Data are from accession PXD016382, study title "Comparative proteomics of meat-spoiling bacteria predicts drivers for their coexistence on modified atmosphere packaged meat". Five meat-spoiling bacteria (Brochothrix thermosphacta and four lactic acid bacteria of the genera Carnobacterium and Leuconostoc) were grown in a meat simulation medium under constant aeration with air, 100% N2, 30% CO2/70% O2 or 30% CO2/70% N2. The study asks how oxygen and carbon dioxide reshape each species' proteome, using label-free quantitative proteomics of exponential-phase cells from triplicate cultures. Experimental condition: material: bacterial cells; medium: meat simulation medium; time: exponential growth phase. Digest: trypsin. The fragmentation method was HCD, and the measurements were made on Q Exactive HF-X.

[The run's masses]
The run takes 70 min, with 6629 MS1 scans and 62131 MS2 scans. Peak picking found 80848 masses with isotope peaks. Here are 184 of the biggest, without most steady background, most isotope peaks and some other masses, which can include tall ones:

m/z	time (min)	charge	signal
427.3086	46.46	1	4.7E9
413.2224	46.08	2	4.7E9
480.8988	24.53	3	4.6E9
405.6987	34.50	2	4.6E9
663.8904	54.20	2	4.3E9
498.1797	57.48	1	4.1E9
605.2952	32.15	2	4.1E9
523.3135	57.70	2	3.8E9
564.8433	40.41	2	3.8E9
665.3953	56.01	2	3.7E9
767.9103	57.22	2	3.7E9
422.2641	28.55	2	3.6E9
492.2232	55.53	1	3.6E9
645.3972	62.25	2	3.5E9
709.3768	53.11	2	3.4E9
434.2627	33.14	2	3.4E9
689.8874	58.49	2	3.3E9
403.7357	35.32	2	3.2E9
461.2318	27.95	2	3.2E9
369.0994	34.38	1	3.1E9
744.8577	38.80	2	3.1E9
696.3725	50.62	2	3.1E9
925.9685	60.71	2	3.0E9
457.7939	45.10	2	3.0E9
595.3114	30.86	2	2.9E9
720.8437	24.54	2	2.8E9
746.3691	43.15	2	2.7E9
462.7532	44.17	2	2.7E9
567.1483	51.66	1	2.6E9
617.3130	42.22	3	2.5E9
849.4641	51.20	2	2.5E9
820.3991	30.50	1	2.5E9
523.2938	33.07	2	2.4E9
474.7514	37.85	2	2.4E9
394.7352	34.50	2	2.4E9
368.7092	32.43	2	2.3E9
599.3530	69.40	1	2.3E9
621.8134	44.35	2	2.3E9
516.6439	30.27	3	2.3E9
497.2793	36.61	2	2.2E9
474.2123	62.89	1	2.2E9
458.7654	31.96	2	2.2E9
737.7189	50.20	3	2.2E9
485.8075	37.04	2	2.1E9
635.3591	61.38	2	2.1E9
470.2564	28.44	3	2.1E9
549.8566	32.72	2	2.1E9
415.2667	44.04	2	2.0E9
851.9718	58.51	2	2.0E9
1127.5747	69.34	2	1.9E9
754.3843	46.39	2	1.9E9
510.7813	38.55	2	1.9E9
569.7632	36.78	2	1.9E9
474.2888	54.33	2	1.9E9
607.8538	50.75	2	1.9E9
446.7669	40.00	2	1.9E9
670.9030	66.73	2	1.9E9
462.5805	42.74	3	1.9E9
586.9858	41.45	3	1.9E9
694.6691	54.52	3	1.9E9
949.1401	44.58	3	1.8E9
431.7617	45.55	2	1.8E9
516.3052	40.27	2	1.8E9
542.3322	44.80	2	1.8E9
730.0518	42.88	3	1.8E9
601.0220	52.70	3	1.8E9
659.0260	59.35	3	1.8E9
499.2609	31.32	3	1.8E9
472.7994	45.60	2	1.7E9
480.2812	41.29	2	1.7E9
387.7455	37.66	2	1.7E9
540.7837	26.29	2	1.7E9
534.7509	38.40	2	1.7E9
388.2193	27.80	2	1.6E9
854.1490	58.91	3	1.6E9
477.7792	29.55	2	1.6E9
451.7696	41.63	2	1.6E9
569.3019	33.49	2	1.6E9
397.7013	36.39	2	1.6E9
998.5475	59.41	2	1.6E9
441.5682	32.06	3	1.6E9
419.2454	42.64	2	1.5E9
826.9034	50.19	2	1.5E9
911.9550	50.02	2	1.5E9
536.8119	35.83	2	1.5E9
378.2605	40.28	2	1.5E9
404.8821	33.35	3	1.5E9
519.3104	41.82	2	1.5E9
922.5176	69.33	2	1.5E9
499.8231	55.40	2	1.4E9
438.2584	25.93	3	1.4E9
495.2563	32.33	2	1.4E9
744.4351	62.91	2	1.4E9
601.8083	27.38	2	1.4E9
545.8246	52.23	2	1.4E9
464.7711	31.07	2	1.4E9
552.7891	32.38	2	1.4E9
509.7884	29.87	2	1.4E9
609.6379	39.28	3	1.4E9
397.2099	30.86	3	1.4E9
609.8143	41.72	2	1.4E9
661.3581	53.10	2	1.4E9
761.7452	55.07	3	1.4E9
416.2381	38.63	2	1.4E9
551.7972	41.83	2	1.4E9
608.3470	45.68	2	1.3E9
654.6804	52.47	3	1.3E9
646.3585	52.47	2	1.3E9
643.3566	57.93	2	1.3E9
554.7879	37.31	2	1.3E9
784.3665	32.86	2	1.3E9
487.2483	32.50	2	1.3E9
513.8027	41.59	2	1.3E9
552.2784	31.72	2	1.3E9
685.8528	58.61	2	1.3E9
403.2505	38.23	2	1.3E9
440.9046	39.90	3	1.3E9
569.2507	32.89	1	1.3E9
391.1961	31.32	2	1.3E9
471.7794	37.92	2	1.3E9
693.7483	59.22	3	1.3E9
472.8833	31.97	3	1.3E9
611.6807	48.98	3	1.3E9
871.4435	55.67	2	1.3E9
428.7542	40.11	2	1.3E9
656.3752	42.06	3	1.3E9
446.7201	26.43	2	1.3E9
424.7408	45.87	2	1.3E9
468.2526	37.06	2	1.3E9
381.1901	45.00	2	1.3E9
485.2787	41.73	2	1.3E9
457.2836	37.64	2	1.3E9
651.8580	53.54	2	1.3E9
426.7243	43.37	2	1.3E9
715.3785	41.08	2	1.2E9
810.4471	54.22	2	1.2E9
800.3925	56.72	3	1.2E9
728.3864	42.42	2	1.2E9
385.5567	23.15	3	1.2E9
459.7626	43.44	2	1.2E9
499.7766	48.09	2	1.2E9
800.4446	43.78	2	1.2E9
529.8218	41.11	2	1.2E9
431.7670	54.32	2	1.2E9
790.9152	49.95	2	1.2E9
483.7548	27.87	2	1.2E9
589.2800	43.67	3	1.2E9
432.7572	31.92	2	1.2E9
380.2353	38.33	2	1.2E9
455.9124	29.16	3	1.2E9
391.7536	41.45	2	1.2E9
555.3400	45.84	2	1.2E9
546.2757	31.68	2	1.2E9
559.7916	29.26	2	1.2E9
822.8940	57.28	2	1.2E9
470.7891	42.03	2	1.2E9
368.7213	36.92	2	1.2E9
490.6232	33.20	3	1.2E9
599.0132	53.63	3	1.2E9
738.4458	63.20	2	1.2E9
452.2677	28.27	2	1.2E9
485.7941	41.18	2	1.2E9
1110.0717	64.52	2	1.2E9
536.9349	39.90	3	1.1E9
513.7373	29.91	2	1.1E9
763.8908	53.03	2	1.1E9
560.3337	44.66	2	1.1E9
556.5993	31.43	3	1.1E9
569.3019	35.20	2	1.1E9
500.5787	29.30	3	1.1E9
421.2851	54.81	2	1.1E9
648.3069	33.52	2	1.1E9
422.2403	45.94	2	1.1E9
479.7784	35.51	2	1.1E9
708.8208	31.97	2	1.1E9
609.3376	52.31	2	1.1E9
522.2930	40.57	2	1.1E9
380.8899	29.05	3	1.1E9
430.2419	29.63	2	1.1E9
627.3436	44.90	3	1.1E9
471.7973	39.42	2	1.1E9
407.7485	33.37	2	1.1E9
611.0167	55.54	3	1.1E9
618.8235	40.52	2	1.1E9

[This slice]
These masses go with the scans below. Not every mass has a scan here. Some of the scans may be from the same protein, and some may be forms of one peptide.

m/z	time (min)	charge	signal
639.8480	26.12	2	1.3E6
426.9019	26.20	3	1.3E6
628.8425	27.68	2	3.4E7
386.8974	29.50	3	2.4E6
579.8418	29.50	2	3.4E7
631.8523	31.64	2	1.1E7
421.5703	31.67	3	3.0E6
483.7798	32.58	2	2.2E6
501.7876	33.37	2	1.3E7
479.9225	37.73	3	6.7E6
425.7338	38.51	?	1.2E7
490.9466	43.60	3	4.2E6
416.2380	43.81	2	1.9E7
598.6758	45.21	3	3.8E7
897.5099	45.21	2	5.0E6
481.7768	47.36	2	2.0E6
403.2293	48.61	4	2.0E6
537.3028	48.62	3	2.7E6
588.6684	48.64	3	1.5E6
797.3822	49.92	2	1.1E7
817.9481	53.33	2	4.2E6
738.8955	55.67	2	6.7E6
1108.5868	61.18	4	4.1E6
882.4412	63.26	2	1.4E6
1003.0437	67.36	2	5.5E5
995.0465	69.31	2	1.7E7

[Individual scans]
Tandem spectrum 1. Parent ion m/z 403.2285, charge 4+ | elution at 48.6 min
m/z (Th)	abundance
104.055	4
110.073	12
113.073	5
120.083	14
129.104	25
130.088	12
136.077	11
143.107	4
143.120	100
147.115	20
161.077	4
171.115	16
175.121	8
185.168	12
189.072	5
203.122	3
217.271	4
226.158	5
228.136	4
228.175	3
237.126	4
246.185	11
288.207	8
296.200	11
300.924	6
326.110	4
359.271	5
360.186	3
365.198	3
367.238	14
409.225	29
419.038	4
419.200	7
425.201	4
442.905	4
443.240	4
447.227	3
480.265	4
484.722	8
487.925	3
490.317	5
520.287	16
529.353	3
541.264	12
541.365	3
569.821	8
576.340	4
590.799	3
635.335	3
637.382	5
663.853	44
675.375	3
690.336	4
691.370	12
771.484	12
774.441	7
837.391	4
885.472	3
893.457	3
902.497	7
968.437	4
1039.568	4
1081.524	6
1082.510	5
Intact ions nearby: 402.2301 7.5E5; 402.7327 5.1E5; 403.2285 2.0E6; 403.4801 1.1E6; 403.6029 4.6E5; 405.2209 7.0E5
Hits:
* LGIGMVHQHFMLVK (confident, 99%)
Fragment matches:
* 104.055 = imm M
* 110.073 = imm H
* 120.083 = imm F
* 129.104 = y1-H2O
* 130.088 = y1-NH3
* 143.120 = a2
* 147.115 = y1
* 161.077 = GM-CO internal
* 171.115 = b2
* 189.072 = GM internal
* 228.136 = GIG internal
* 228.175 = y2-H2O
* 246.185 = y2
* 359.271 = y3
* 365.198 = VHQ internal
* 425.201 = GMVH internal
* 442.905 = y11^3
* 443.240 = y7-NH3^2
* 490.317 = y4
* 520.287 = y8^2
* 569.821 = y9^2
* 635.335 = y10^2
* 637.382 = y5
* 663.853 = y11^2
* 774.441 = y6
* 885.472 = y7-NH3
* 902.497 = y7
* 1039.568 = y8

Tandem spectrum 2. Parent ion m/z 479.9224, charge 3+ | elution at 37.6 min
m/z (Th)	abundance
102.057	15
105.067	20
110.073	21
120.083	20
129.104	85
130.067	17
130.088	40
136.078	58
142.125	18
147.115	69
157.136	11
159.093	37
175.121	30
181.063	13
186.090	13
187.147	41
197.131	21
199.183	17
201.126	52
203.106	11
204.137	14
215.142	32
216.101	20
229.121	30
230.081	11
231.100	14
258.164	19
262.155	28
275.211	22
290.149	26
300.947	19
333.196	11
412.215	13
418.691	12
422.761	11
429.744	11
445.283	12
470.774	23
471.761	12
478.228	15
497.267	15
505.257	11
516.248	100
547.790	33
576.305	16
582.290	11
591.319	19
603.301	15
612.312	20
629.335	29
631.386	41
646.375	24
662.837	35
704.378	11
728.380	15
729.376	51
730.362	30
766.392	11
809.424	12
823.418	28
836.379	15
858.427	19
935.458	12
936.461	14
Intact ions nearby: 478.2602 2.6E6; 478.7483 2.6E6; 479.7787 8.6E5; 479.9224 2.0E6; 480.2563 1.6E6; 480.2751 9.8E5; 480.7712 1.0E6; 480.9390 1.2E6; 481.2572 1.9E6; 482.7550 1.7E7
Hits:
* ITETGLGHIPEDR (confident, 99%)
Fragment matches:
* 102.057 = imm E
* 110.073 = imm H
* 175.121 = y1
* 187.147 = a2
* 197.131 = b2-H2O
* 215.142 = b2
* 290.149 = y2
* 412.215 = y7^2
* 497.267 = y9^2
* 516.248 = y4
* 547.790 = y10^2
* 612.312 = y11^2
* 629.335 = y5
* 662.837 = y12^2
* 766.392 = y6
* 809.424 = b8
* 823.418 = y7

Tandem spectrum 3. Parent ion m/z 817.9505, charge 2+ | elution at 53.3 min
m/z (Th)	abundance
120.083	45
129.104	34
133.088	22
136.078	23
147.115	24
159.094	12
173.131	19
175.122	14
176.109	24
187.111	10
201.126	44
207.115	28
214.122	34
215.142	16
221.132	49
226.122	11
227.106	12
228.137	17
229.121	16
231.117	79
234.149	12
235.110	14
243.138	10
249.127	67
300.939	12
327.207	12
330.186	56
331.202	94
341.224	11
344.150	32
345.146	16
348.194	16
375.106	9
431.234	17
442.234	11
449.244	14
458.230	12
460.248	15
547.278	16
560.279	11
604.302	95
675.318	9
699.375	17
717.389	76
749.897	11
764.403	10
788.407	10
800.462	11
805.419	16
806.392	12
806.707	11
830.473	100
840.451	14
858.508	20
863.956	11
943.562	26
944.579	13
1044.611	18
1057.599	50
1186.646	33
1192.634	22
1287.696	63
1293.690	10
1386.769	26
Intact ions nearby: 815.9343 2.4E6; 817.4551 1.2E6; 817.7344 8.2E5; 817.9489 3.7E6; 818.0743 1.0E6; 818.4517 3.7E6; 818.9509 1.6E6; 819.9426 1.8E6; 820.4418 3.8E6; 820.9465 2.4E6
Hits:
* FTVTENIILGSEPSK (confident, 99%)
Fragment matches:
* 120.083 = imm F
* 129.104 = y1-H2O
* 147.115 = y1
* 173.131 = TV-CO internal
* 201.126 = TV internal
* 221.132 = a2
* 227.106 = EP internal
* 228.137 = NI internal
* 231.117 = b2-H2O
* 234.149 = y2
* 249.127 = b2
* 330.186 = b3-H2O
* 331.202 = y3
* 341.224 = NII internal
* 345.146 = TEN internal
* 348.194 = b3
* 431.234 = b4-H2O
* 442.234 = y4-H2O
* 449.244 = b4
* 458.230 = TENI internal
* 460.248 = y4
* 547.278 = y5
* 560.279 = b5-H2O
* 604.302 = y6
* 699.375 = y7-H2O
* 717.389 = y7
* 805.419 = b7
* 830.473 = y8
* 943.562 = y9
* 1057.599 = y10
* 1186.646 = y11
* 1287.696 = y12
* 1386.769 = y13

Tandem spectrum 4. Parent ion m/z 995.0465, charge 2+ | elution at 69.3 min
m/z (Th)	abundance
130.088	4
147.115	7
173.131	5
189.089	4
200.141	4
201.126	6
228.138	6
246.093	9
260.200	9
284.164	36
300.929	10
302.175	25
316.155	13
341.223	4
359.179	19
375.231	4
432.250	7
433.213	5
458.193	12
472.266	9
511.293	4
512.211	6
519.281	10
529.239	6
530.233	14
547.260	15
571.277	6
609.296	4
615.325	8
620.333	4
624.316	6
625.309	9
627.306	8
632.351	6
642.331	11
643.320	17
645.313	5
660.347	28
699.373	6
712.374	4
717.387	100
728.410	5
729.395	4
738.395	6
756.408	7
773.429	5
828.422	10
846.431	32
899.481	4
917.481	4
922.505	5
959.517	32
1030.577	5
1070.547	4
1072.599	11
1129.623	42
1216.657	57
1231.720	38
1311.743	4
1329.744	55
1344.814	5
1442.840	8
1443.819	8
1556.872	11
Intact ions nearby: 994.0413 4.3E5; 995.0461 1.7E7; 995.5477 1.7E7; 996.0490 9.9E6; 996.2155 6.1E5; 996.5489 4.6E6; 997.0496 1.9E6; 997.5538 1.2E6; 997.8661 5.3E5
Hits:
* STLMNILSGLLEPTSGDIK (confident, 99%)
Fragment matches:
* 130.088 = y1-NH3
* 147.115 = y1
* 173.131 = LS-CO internal
* 189.089 = b2
* 200.141 = NI-CO internal
* 201.126 = LS internal
* 228.138 = NI internal
* 246.093 = MN internal
* 260.200 = y2
* 284.164 = b3-H2O
* 302.175 = b3
* 341.223 = NIL internal
* 359.179 = LMN internal
* 375.231 = y3
* 432.250 = y4
* 433.213 = b4
* 458.193 = PTSGD internal
* 472.266 = LMNI internal
* 519.281 = y5
* 530.233 = b5-NH3
* 547.260 = b5
* 571.277 = PTSGDI internal
* 620.333 = y6
* 632.351 = a6
* 642.331 = b6-H2O
* 643.320 = b6-NH3
* 660.347 = b6
* 699.373 = y7-H2O
* 717.387 = y7
* 756.408 = b7-NH3
* 773.429 = b7
* 828.422 = y8-H2O
* 846.431 = y8
* 899.481 = b9-H2O
* 917.481 = b9
* 959.517 = y9
* 1030.577 = b10
* 1072.599 = y10
* 1129.623 = y11
* 1216.657 = y12
* 1311.743 = y13-H2O
* 1329.744 = y13
* 1442.840 = y14
* 1556.872 = y15

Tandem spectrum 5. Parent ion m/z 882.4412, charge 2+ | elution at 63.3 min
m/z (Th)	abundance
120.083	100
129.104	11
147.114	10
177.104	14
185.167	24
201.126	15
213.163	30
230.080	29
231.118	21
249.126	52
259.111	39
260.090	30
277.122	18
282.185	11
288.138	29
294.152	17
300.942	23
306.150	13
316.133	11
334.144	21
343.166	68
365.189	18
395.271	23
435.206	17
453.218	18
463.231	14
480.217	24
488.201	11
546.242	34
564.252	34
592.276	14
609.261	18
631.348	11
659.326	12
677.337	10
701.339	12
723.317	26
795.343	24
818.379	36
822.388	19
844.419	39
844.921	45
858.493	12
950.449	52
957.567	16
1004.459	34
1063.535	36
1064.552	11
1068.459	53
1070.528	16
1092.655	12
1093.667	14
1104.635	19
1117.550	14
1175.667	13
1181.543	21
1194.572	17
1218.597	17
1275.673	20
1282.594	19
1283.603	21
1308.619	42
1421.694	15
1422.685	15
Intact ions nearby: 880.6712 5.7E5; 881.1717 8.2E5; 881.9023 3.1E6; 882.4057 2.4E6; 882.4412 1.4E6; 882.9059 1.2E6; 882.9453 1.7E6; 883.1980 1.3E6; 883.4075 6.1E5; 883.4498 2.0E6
Hits: no confident match

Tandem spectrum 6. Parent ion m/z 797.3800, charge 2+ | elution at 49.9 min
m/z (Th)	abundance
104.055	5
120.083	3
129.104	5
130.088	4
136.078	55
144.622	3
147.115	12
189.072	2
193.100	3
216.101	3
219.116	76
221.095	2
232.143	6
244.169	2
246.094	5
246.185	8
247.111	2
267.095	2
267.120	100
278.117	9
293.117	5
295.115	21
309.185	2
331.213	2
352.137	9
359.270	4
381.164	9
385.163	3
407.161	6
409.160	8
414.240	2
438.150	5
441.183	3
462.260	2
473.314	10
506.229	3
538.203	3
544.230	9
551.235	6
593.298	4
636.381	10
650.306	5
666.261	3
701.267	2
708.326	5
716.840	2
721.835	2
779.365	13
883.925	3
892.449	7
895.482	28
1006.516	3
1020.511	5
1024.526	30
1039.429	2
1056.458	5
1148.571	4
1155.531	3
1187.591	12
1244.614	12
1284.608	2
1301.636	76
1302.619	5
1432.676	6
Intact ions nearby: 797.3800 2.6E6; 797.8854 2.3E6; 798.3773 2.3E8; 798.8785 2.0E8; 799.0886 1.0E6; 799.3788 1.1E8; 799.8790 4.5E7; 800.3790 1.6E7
Hits:
* ETSQQQLADMMVGR (fairly confident, 90%)
Fragment matches:
* 104.055 = imm M
* 232.143 = y2
* 331.213 = y3
* 462.260 = y4
* 593.298 = y5
* 708.326 = y6
* 779.365 = y7
* 892.449 = y8
* 1020.511 = y9
* 1148.571 = y10
Probably mixed in: YMGGYEVC[Carbamidomethyl]YNLVK (2+), giving y1 147.115, y2 246.185, b2 295.115, b3 352.137, y3 359.270, b4 409.160, y4 473.314, y5 636.381, b6 701.267, y7 895.482, y8 1024.526, y9 1187.591, y10 1244.614, y11 1301.636, y12 1432.676

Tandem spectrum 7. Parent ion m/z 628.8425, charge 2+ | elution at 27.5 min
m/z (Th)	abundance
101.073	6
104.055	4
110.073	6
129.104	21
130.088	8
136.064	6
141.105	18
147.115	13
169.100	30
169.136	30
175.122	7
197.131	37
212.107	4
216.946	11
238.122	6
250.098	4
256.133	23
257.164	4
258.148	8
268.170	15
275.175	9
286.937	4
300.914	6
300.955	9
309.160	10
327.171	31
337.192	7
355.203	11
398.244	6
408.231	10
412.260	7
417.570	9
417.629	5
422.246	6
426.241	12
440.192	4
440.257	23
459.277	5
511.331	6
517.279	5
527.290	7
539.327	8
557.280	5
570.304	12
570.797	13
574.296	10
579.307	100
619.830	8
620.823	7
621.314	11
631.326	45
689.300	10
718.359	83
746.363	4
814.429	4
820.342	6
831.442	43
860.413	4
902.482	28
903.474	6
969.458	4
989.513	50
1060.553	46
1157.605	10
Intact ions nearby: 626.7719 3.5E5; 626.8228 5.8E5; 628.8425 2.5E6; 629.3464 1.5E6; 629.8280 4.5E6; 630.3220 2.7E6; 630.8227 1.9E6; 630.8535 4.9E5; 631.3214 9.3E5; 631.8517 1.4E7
Hits:
* VPASALSGGNQQK (confident, 99%)
Fragment matches:
* 101.073 = imm Q
* 129.104 = y1-H2O
* 130.088 = y1-NH3
* 141.105 = PA-CO internal
* 147.115 = y1
* 169.100 = PA internal
* 169.136 = a2
* 197.131 = b2
* 238.122 = PAS-H2O internal
* 256.133 = PAS internal
* 257.164 = y2-H2O
* 258.148 = y2-NH3
* 268.170 = b3
* 275.175 = y2
* 327.171 = PASA internal
* 337.192 = b4-H2O
* 355.203 = b4
* 398.244 = a5
* 408.231 = b5-H2O
* 426.241 = b5
* 440.257 = PASAL internal
* 511.331 = a6
* 517.279 = y4
* 527.290 = PASALS internal
* 539.327 = b6
* 557.280 = y5-NH3
* 570.304 = y12-H2O^2
* 570.797 = y12-NH3^2
* 574.296 = y5
* 579.307 = y12^2
* 631.326 = y6
* 718.359 = y7
* 831.442 = y8
* 902.482 = y9
* 989.513 = y10
* 1060.553 = y11
* 1157.605 = y12

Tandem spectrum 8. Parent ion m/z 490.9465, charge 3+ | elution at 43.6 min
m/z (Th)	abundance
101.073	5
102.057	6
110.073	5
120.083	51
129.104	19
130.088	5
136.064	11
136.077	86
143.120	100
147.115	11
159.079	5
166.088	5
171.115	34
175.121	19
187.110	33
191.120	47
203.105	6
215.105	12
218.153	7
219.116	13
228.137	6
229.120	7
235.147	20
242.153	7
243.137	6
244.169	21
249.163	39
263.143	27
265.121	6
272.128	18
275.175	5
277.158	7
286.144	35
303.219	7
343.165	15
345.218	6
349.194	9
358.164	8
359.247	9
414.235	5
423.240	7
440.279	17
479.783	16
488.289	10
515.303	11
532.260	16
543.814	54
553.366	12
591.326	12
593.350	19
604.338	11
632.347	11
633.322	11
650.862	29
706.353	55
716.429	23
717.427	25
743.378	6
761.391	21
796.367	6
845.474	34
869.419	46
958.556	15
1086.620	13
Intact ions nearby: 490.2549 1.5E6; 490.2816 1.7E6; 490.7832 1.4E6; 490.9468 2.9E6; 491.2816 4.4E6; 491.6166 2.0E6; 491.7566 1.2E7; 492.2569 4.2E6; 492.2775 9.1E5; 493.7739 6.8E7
Hits:
* GLDVGAIEYIHKR (confident, 99%)
Fragment matches:
* 102.057 = imm E
* 110.073 = imm H
* 136.077 = imm Y
* 143.120 = a2
* 171.115 = b2
* 175.121 = y1
* 187.110 = DV-CO internal
* 215.105 = DV internal
* 228.137 = VGA internal
* 229.120 = LD internal
* 242.153 = GAI internal
* 243.137 = IE internal
* 272.128 = DVG internal
* 286.144 = b3
* 303.219 = y2
* 343.165 = DVGA internal
* 414.235 = y6-H2O^2
* 423.240 = y6^2
* 440.279 = y3
* 479.783 = y7^2
* 515.303 = y8^2
* 543.814 = y9^2
* 553.366 = y4
* 593.350 = y10^2
* 650.862 = y11^2
* 716.429 = y5
* 845.474 = y6
* 958.556 = y7
* 1086.620 = y9
Probably mixed in: IYDLEMAK (2+), giving y1 147.115, y2 218.153, b2 277.158, y3 349.194, y5 591.326, y6 706.353, y7 869.419

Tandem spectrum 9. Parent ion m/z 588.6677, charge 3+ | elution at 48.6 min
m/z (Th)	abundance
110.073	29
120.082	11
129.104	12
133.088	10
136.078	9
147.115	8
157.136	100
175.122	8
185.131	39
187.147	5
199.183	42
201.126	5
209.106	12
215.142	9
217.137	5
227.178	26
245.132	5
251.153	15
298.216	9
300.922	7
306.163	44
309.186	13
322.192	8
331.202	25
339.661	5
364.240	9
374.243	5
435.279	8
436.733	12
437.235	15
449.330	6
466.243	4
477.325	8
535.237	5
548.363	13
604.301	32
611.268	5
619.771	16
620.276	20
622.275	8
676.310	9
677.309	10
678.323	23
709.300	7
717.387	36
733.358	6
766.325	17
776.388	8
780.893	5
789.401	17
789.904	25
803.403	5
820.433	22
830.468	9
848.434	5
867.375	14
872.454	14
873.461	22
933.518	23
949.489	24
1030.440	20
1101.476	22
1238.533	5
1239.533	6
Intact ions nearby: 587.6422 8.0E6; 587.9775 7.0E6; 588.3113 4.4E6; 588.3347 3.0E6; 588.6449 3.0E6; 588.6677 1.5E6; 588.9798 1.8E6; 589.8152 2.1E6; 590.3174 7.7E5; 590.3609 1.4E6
Hits:
* KFTVTENIILGSEPSK picked at isotope +1 (fairly confident, 90%)
Fragment matches:
* 120.082 = imm F
* 129.104 = y1-H2O
* 147.115 = y1
* 331.202 = y3
* 604.301 = y6
* 717.387 = y7
* 803.403 = b7-NH3
* 820.433 = b7
* 830.468 = y8
* 933.518 = b8

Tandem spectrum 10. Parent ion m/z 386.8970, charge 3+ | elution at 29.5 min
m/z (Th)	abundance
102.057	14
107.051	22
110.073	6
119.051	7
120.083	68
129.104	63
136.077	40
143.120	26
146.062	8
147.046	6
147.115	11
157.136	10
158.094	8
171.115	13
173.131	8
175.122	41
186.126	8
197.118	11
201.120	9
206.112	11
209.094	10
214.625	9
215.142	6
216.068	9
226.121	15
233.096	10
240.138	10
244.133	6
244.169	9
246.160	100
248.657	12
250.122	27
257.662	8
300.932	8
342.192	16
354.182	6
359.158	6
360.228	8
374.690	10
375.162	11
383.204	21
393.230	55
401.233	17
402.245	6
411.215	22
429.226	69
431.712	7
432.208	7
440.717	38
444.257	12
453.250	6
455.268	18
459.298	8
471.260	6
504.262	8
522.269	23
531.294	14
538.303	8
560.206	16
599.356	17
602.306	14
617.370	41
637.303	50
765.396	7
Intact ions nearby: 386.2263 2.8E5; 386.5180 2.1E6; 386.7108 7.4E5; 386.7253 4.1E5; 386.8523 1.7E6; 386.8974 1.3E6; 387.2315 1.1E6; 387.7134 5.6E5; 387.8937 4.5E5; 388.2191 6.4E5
Hits:
* RGQSIGTVNVK (confident, 99%)
Fragment matches:
* 129.104 = y1-H2O
* 147.115 = y1
* 206.112 = b4-H2O^2
* 342.192 = b3
* 360.228 = y3
* 401.233 = a4
* 411.215 = b4-H2O
* 429.226 = b4
* 459.298 = y4
* 599.356 = y6-H2O
* 617.370 = y6
Probably mixed in: NYDKDEFAR (3+), giving y1 175.122, y2 246.160, y3 393.230, y4 522.269, y5 637.303, y6 765.396

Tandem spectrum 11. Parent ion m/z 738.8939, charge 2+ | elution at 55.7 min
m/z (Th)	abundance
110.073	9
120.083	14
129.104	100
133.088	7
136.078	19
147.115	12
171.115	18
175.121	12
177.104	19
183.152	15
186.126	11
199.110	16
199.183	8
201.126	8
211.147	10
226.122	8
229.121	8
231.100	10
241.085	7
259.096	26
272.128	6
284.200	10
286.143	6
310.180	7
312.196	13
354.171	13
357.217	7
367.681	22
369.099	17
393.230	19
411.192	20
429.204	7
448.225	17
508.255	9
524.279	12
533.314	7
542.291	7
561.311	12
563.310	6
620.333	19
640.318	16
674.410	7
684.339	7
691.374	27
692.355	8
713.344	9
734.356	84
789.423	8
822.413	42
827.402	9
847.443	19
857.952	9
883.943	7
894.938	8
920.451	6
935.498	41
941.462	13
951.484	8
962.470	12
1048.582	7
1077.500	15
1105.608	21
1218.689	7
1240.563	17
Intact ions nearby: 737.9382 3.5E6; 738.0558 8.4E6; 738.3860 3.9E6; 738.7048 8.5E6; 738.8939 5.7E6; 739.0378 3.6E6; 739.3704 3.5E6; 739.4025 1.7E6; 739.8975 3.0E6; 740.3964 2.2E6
Hits:
* EELGLLMAGSSLEK (confident, 99%)
Fragment matches:
* 129.104 = y1-H2O
* 147.115 = y1
* 231.100 = a2
* 241.085 = b2-H2O
* 259.096 = b2
* 284.200 = LGL internal
* 354.171 = b3-H2O
* 411.192 = b4-H2O
* 429.204 = b4
* 524.279 = b5-H2O
* 542.291 = b5
* 563.310 = y5
* 620.333 = y6
* 691.374 = y7
* 822.413 = y8
* 935.498 = y9
* 1048.582 = y10
* 1105.608 = y11
* 1218.689 = y12

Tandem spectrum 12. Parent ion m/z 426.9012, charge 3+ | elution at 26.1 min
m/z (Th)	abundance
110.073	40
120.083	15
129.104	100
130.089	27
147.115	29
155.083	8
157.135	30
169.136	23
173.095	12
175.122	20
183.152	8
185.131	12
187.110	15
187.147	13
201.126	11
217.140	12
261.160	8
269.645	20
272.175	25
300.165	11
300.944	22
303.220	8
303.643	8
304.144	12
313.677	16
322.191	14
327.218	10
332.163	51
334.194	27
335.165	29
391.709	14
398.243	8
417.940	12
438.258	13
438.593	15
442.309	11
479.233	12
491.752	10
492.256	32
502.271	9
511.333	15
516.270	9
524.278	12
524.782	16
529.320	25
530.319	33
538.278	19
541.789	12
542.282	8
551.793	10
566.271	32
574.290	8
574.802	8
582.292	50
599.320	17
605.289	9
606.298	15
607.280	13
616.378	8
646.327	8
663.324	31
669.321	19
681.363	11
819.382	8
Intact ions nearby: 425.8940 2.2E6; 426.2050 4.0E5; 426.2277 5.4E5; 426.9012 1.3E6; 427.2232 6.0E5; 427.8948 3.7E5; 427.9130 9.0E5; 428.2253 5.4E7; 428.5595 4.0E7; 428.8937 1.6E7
Hits:
* KVTISSPSM[Oxidation]ANK (confident, 99%)
Fragment matches:
* 129.104 = y1-H2O
* 130.089 = y1-NH3
* 147.115 = y1
* 261.160 = y2
* 300.165 = y6-CH4SO^2
* 332.163 = y6^2
* 442.309 = b4
* 479.233 = y4
* 502.271 = y5-CH4SO
* 511.333 = b5-H2O
* 566.271 = y5
* 599.320 = y6-CH4SO
* 616.378 = b6
* 663.324 = y6
* 819.382 = y8-H2O

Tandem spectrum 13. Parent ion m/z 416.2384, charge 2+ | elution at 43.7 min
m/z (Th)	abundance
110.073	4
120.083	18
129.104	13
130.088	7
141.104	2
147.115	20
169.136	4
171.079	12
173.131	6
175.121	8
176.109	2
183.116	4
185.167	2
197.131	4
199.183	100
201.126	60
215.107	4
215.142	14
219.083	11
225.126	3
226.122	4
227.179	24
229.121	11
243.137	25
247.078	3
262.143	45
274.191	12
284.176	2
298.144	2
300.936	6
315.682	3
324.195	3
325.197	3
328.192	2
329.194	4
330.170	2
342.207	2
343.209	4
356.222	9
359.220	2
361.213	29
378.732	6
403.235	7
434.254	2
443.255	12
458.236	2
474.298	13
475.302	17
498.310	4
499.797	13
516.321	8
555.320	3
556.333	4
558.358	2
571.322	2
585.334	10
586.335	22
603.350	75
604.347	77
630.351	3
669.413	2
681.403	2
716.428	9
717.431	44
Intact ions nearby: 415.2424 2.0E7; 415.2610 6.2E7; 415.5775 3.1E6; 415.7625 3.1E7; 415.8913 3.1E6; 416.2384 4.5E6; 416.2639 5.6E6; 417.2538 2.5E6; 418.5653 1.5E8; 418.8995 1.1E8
Hits:
* DLSLEVR (confident, 99%)
Fragment matches:
* 175.121 = y1
* 201.126 = a2
* 229.121 = b2
* 274.191 = y2
* 298.144 = b3-H2O
* 324.195 = LEV-H2O internal
* 330.170 = SLE internal
* 342.207 = LEV internal
* 403.235 = y3
* 443.255 = LSLE internal
* 498.310 = y4-H2O
* 516.321 = y4
* 603.350 = y5

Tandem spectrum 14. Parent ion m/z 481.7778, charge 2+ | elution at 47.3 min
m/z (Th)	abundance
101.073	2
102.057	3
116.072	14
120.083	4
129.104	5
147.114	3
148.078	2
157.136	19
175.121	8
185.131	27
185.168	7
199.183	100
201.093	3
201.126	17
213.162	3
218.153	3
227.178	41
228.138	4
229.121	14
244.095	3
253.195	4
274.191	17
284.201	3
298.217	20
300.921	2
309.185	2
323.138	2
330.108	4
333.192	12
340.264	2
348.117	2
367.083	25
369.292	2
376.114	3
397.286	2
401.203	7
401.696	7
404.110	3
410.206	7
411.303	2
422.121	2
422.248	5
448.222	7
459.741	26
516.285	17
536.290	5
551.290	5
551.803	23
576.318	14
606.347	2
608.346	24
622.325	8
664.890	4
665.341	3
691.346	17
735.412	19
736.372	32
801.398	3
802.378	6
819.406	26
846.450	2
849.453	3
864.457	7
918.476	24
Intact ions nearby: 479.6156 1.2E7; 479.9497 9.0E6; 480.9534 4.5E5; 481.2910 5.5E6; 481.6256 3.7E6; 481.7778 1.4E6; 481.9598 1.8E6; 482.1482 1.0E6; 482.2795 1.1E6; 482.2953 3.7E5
Hits:
* LIAEFDVR (confident, 99%)
Fragment matches:
* 102.057 = imm E
* 120.083 = imm F
* 175.121 = y1
* 199.183 = a2
* 227.178 = b2
* 274.191 = y2
* 298.217 = b3
* 536.290 = y4
* 665.341 = y5
* 736.372 = y6
* 849.453 = y7
Probably mixed in: LLLAIVQDKDSAR (3+), giving y3 333.192, b3 340.264, b4 411.303, y4 448.222, y5 576.318, y6 691.346, y7 819.406, y8 918.476

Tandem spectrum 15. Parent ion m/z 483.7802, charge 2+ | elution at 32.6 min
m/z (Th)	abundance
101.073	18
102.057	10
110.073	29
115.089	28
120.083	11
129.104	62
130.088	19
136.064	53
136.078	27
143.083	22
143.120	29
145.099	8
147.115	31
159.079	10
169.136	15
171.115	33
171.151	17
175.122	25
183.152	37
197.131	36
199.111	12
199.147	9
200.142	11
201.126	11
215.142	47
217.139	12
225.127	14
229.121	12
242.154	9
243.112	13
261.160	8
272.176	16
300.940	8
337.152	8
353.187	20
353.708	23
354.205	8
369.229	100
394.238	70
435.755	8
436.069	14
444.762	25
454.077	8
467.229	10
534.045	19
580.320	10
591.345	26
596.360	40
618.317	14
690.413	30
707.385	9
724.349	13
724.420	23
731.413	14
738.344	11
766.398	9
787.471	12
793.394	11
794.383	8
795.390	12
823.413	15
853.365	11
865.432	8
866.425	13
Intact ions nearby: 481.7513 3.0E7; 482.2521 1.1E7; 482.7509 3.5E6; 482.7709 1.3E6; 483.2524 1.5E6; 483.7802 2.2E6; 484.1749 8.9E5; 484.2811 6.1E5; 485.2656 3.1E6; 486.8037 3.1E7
Hits:
* EIQNLPPR (fairly confident, 90%)
Fragment matches:
* 101.073 = imm Q
* 102.057 = a1
* 175.122 = y1
* 215.142 = a2
* 225.127 = b2-H2O
* 272.176 = y2
* 353.187 = b3-H2O
* 354.205 = y6-NH3^2
* 369.229 = y3
* 467.229 = b4-H2O
* 580.320 = b5-H2O
* 596.360 = y5
* 707.385 = y6-NH3
* 724.420 = y6

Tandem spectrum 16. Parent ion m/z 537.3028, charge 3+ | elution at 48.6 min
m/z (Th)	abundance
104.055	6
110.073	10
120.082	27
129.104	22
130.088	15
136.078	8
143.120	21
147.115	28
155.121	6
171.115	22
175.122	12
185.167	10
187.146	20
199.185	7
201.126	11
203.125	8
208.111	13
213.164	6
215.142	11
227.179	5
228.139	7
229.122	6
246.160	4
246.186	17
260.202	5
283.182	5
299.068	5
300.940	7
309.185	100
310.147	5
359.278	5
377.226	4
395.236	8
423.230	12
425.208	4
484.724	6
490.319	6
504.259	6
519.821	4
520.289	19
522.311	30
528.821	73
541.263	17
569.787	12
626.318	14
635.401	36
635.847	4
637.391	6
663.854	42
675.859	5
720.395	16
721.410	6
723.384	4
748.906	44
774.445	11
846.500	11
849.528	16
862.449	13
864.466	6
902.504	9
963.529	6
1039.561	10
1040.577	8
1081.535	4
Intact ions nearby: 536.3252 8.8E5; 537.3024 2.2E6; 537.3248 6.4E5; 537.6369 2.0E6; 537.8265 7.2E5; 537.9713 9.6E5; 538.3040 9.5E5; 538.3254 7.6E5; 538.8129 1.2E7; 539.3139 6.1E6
Same neutral mass as scan 1, in a different charge state and at about the same time. The peaks in common include scan 1's y1, y2, y4, y6, y7, y8, y8^2 and y11^2.
Hits:
* LGIGMVHQHFMLVK (confident, 99%)
Fragment matches:
* 104.055 = imm M
* 110.073 = imm H
* 120.082 = imm F
* 129.104 = y1-H2O
* 130.088 = y1-NH3
* 143.120 = a2
* 147.115 = y1
* 171.115 = b2
* 228.139 = GIG internal
* 246.186 = y2
* 490.319 = y4
* 520.289 = y8^2
* 626.318 = b11^2
* 663.854 = y11^2
* 720.395 = y12^2
* 723.384 = b13-H2O^2
* 748.906 = y13^2
* 774.445 = y6
* 902.504 = y7
* 1039.561 = y8

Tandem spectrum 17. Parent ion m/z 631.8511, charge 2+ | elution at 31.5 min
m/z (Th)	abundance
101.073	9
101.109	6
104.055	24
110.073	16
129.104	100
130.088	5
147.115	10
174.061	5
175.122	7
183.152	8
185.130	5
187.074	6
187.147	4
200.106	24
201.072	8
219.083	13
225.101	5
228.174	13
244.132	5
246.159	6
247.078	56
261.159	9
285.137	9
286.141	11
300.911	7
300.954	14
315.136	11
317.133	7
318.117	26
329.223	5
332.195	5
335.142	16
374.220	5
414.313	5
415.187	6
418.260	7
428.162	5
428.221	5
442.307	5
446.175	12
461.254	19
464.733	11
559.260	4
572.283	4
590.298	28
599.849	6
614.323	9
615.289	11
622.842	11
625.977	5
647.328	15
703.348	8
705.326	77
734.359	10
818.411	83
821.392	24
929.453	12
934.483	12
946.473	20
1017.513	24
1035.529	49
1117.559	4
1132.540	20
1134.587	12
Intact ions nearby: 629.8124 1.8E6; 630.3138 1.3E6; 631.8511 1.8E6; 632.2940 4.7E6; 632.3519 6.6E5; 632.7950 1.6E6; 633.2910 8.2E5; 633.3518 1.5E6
Compared with scan 12, this peptide measures about 15.99 Da lighter. Shared peaks include scan 12's b4, y1 and y2. Moved by the same mass: scan 12's y6 to 647.328.
Hits:
* KVTISSPSMANK (confident, 99%)
Fragment matches:
* 101.109 = a1
* 104.055 = imm M
* 129.104 = y1-H2O
* 130.088 = y1-NH3
* 147.115 = y1
* 228.174 = b2
* 244.132 = y2-NH3
* 261.159 = y2
* 317.133 = MAN internal
* 329.223 = b3
* 332.195 = y3
* 414.313 = a4
* 442.307 = b4
* 622.842 = precursor-H2O^2
* 647.328 = y6
* 734.359 = y7
* 821.392 = y8
* 934.483 = y9
* 1017.513 = y10-H2O
* 1035.529 = y10
* 1117.559 = y11-NH3
* 1134.587 = y11
Probably mixed in: MDAQLDESQAR (2+), giving y1 175.122, y2 246.159, b2 247.078, b3 318.117, y3 374.220, b4 446.175, y4 461.254, b5 559.260, y5 590.298, y6 705.326, y7 818.411, y8 946.473, y10 1132.540

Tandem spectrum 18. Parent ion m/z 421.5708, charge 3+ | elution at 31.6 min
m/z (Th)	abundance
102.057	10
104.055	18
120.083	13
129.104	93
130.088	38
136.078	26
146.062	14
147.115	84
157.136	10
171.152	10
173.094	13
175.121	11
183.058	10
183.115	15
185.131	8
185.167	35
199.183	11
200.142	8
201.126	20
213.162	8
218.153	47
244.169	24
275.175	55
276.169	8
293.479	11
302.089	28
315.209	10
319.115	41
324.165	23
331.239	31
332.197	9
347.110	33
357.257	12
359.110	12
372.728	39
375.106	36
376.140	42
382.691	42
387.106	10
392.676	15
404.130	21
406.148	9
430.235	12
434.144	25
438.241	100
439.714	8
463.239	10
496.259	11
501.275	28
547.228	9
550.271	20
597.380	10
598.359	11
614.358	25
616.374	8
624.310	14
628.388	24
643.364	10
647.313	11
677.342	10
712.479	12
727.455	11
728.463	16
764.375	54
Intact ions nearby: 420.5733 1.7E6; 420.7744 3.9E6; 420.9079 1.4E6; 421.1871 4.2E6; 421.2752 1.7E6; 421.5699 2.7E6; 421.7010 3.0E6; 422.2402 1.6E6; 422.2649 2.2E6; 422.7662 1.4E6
Against scan 12, the neutral mass is about 15.99 Da lighter. Recurring here: scan 12's b6 and y1. Moved by the same mass, divided by the ion's charge: that scan's y4 to 463.239, y5 to 550.271, y6^2 to 324.165.
Hits:
* KVTISSPSMANK (fairly confident, 85%)
* KVTISSPSMNAK (doubtful, 5%)
The peaks leave doubt about the order of one residue pair.
Fragment matches under the best match:
* 104.055 = imm M
* 129.104 = y1-H2O
* 130.088 = y1-NH3
* 147.115 = y1
* 324.165 = y6^2
* 332.197 = y3
* 463.239 = y4
* 550.271 = y5
* 598.359 = b6-H2O
* 616.374 = b6

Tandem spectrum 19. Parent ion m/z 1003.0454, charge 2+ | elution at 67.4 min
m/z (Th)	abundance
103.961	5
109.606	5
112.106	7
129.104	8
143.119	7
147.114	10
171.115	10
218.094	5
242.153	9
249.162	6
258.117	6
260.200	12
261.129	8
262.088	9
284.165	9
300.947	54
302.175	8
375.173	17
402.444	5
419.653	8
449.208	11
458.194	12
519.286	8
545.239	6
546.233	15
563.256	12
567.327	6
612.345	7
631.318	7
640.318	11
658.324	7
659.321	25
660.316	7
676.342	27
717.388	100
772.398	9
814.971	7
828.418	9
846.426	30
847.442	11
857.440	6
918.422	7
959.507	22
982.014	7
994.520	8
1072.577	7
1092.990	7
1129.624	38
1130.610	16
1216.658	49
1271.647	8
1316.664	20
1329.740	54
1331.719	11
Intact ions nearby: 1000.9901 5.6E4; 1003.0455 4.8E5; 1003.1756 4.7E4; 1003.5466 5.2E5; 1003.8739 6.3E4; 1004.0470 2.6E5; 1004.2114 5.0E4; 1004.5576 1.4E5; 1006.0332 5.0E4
Compared with scan 4, this peptide measures about 16.00 Da heavier. The peaks in common include scan 4's y2, y5, y7, y8, y9, y11, y12 and y13. Shifted by that mass: scan 4's b4 to 449.208, b5 to 563.256, b6 to 676.342.
Hits:
* STLM[Oxidation]NILSGLLEPTSGDIK (confident, 99%)
Fragment matches:
* 129.104 = y1-H2O
* 143.119 = GL-CO internal
* 147.114 = y1
* 171.115 = GL internal
* 260.200 = y2
* 261.129 = LM[Oxidation] internal
* 262.088 = M[Oxidation]N internal
* 284.165 = b3-H2O
* 302.175 = b3
* 375.173 = LM[Oxidation]N internal
* 449.208 = b4
* 458.194 = PTSGD internal
* 519.286 = y5
* 545.239 = b5-H2O
* 546.233 = b5-NH3
* 563.256 = b5
* 612.345 = b6-CH4SO
* 658.324 = b6-H2O
* 659.321 = b6-NH3
* 676.342 = b6
* 717.388 = y7
* 772.398 = b7-NH3
* 828.418 = y8-H2O
* 846.426 = y8
* 959.507 = y9
* 994.520 = precursor-NH3^2
* 1129.624 = y11
* 1216.658 = y12
* 1329.740 = y13

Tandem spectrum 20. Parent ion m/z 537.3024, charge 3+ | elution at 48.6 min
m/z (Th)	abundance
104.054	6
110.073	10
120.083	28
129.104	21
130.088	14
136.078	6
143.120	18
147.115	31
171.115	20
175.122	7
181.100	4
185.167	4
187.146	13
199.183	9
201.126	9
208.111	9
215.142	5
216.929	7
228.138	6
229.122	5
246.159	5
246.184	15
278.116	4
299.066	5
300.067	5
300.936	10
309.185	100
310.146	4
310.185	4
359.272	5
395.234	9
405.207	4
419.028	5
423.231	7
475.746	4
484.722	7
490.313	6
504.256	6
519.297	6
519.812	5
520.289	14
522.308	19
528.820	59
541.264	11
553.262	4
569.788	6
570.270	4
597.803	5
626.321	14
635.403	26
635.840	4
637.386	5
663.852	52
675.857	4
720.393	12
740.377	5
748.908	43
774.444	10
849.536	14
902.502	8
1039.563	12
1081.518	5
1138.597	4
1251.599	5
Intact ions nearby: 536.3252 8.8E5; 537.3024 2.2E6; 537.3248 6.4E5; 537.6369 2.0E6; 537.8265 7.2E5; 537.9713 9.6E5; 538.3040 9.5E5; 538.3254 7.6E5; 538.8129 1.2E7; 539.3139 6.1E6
Same neutral mass as scan 1, at another charge and at about the same time. The peaks in common include that scan's y3, y4, y5, y6, y7, y8, y8^2 and y11^2.
Hits:
* LGIGMVHQHFMLVK (confident, 99%)
Fragment matches:
* 104.054 = imm M
* 110.073 = imm H
* 120.083 = imm F
* 129.104 = y1-H2O
* 130.088 = y1-NH3
* 143.120 = a2
* 147.115 = y1
* 171.115 = b2
* 228.138 = GIG internal
* 246.184 = y2
* 359.272 = y3
* 490.313 = y4
* 520.289 = y8^2
* 626.321 = b11^2
* 637.386 = y5
* 663.852 = y11^2
* 720.393 = y12^2
* 748.908 = y13^2
* 774.444 = y6
* 902.502 = y7
* 1039.563 = y8

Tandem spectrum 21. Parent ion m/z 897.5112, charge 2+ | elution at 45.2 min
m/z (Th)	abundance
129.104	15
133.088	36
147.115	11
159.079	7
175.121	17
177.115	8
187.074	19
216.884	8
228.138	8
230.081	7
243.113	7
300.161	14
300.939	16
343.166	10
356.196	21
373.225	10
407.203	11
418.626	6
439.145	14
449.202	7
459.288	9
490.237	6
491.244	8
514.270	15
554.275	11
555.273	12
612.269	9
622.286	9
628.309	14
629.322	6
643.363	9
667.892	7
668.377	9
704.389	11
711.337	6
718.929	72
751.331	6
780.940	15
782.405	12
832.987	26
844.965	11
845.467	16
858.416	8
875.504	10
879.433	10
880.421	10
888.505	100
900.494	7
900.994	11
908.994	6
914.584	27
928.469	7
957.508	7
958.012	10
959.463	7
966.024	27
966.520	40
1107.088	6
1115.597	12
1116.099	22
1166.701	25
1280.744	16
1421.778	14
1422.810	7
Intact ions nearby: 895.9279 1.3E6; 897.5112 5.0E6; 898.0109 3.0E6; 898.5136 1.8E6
Hits:
* ELDRNPSLLIAAQPTR (fairly confident, 90%)
Fragment matches:
* 175.121 = y1
* 356.196 = y3-NH3
* 373.225 = y3
* 514.270 = b4
* 628.309 = b5
* 643.363 = y6
* 718.929 = y13^2
* 832.987 = y15^2
* 888.505 = precursor-H2O^2
* 1166.701 = y11
* 1280.744 = y12
* 1421.778 = b13

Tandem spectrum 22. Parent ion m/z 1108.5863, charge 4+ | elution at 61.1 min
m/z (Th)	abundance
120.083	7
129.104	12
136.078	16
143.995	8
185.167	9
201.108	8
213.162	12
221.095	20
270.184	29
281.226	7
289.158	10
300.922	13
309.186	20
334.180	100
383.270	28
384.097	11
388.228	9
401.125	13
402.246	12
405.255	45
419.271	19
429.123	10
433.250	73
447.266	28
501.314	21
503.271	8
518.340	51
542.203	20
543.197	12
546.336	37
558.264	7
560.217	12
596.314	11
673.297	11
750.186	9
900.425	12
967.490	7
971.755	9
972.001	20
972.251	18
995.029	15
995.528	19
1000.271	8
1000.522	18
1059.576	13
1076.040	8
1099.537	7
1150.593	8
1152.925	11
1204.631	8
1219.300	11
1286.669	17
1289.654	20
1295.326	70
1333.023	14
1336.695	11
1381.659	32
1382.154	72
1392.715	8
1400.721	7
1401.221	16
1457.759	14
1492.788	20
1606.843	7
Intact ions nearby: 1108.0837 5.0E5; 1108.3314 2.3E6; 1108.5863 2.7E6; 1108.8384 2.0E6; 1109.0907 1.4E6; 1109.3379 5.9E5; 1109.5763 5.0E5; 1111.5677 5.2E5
Hits:
* YGLVLPMSLEDNIALQTYYQKPLSSHGFLNQQAINTYAK picked at isotope +2 (leaning, 65%)
* YGLVLPMSLEDN[Deamidated]IALQTYYQKPLSSHGFLNQQAINTYAK picked at isotope +1 (doubtful, 15%)
The 1 Da shift has two readings: isotope or deamidation.
Fragment matches under the best match:
* 120.083 = imm F
* 129.104 = y1-H2O
* 136.078 = imm Y
* 221.095 = b2
* 270.184 = GLV internal
* 334.180 = b3
* 383.270 = GLVL internal
* 405.255 = a4
* 433.250 = b4
* 503.271 = FLNQ internal
* 518.340 = a5
* 546.336 = b5
* 558.264 = PMSLE internal
* 596.314 = y5
* 673.297 = PMSLED internal
* 995.029 = y18^2
* 995.528 = y26^3
* 1150.593 = y10
* 1204.631 = y21^2
* 1219.300 = y32^3
* 1295.326 = y34^3
* 1333.023 = y35^3
* 1336.695 = y23^2
* 1400.721 = y24^2
* 1401.221 = y24^2+i
* 1492.788 = y26^2

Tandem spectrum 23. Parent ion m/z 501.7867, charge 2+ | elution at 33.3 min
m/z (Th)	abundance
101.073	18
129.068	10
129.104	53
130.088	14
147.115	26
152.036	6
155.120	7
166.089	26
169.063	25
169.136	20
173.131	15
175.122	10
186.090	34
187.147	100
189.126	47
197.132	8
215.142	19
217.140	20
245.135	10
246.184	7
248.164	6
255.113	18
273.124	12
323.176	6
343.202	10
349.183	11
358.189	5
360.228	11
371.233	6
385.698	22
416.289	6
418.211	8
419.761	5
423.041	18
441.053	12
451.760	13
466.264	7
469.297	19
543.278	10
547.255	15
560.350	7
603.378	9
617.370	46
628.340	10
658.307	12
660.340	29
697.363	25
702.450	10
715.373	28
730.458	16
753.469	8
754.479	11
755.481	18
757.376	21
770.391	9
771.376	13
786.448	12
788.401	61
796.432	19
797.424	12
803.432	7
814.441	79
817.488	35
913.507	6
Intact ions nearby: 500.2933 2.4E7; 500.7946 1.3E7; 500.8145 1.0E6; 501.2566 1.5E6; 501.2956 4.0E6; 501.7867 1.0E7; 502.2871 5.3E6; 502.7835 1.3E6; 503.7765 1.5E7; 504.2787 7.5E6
Relative to scan 10, the neutral mass is about 156.11 Da lighter. Shared peaks include scan 10's y1, y3 and y6. Shifted by that mass: that scan's b4 to 273.124 (b3 here).
Hits:
* GQSIGTVNVK (fairly confident, 90%)
Fragment matches:
* 101.073 = imm Q
* 129.104 = y1-H2O
* 130.088 = y1-NH3
* 147.115 = y1
* 169.063 = b2-NH3
* 186.090 = b2
* 246.184 = y2
* 255.113 = b3-H2O
* 273.124 = b3
* 343.202 = y3-NH3
* 360.228 = y3
* 371.233 = IGTV internal
* 560.350 = y5
* 617.370 = y6
* 730.458 = y7
* 817.488 = y8

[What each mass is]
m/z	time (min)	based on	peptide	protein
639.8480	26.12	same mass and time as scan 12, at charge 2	KVTISSPSM[Oxidation]ANK	ABC transporter ATP-binding protein (A0AAW9K4L2)
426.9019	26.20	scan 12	KVTISSPSM[Oxidation]ANK	ABC transporter ATP-binding protein (A0AAW9K4L2)
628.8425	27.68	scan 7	VPASALSGGNQQK	ABC transporter ATP-binding protein (A0AAW9K4L2)
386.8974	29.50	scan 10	RGQSIGTVNVK	ABC transporter ATP-binding protein (A0AAW9K4L2)
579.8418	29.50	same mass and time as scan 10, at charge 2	RGQSIGTVNVK	ABC transporter ATP-binding protein (A0AAW9K4L2)
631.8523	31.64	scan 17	KVTISSPSMANK	ABC transporter ATP-binding protein (A0AAW9K4L2)
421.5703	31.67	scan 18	KVTISSPSMANK	ABC transporter ATP-binding protein (A0AAW9K4L2)
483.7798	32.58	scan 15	EIQNLPPR	ABC transporter ATP-binding protein (A0AAW9K4L2)
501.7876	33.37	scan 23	GQSIGTVNVK	ABC transporter ATP-binding protein (A0AAW9K4L2)
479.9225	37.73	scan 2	ITETGLGHIPEDR	ABC transporter ATP-binding protein (A0AAW9K4L2)
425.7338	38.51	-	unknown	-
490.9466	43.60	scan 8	GLDVGAIEYIHKR	ABC transporter ATP-binding protein (A0AAW9K4L2)
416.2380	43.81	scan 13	DLSLEVR	ABC transporter ATP-binding protein (A0AAW9K4L2)
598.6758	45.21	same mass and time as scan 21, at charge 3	ELDRNPSLLIAAQPTR	ABC transporter ATP-binding protein (A0AAW9K4L2)
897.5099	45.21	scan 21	ELDRNPSLLIAAQPTR	ABC transporter ATP-binding protein (A0AAW9K4L2)
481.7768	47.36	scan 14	LIAEFDVR	ABC transporter ATP-binding protein (A0AAW9K4L2)
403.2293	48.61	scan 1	LGIGMVHQHFMLVK	ABC transporter ATP-binding protein (A0AAW9K4L2)
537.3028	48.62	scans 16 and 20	LGIGMVHQHFMLVK	ABC transporter ATP-binding protein (A0AAW9K4L2)
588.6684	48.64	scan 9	KFTVTENIILGSEPSK picked at isotope +1	ABC transporter ATP-binding protein (A0AAW9K4L2)
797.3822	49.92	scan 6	ETSQQQLADMMVGR	ABC transporter ATP-binding protein (A0AAW9K4L2)
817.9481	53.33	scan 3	FTVTENIILGSEPSK	ABC transporter ATP-binding protein (A0AAW9K4L2)
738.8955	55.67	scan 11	EELGLLMAGSSLEK	ABC transporter ATP-binding protein (A0AAW9K4L2)
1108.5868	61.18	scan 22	YGLVLPMSLEDNIALQTYYQKPLSSHGFLNQQAINTYAK picked at isotope +2 (uncertain)	ABC transporter ATP-binding protein (A0AAW9K4L2)
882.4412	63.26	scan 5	unknown	-
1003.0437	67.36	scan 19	STLM[Oxidation]NILSGLLEPTSGDIK	ABC transporter ATP-binding protein (A0AAW9K4L2)
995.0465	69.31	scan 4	STLMNILSGLLEPTSGDIK	ABC transporter ATP-binding protein (A0AAW9K4L2)

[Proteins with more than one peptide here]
- Scans 1, 2, 3, 4, 6, 7, 8, 9, 10, 11, 12, 13, 14, 15, 16, 17, 18, 19, 20, 21, 22 and 23: 17 peptides of ABC transporter ATP-binding protein (RAK27_06520, A0AAW9K4L2). These scans cover residues 38-56, 61-102, 209-233, 269-275, 314-321, 323-335, 338-376, 378-385, 391-403, 409-437 and 485-498 of its 513 residues.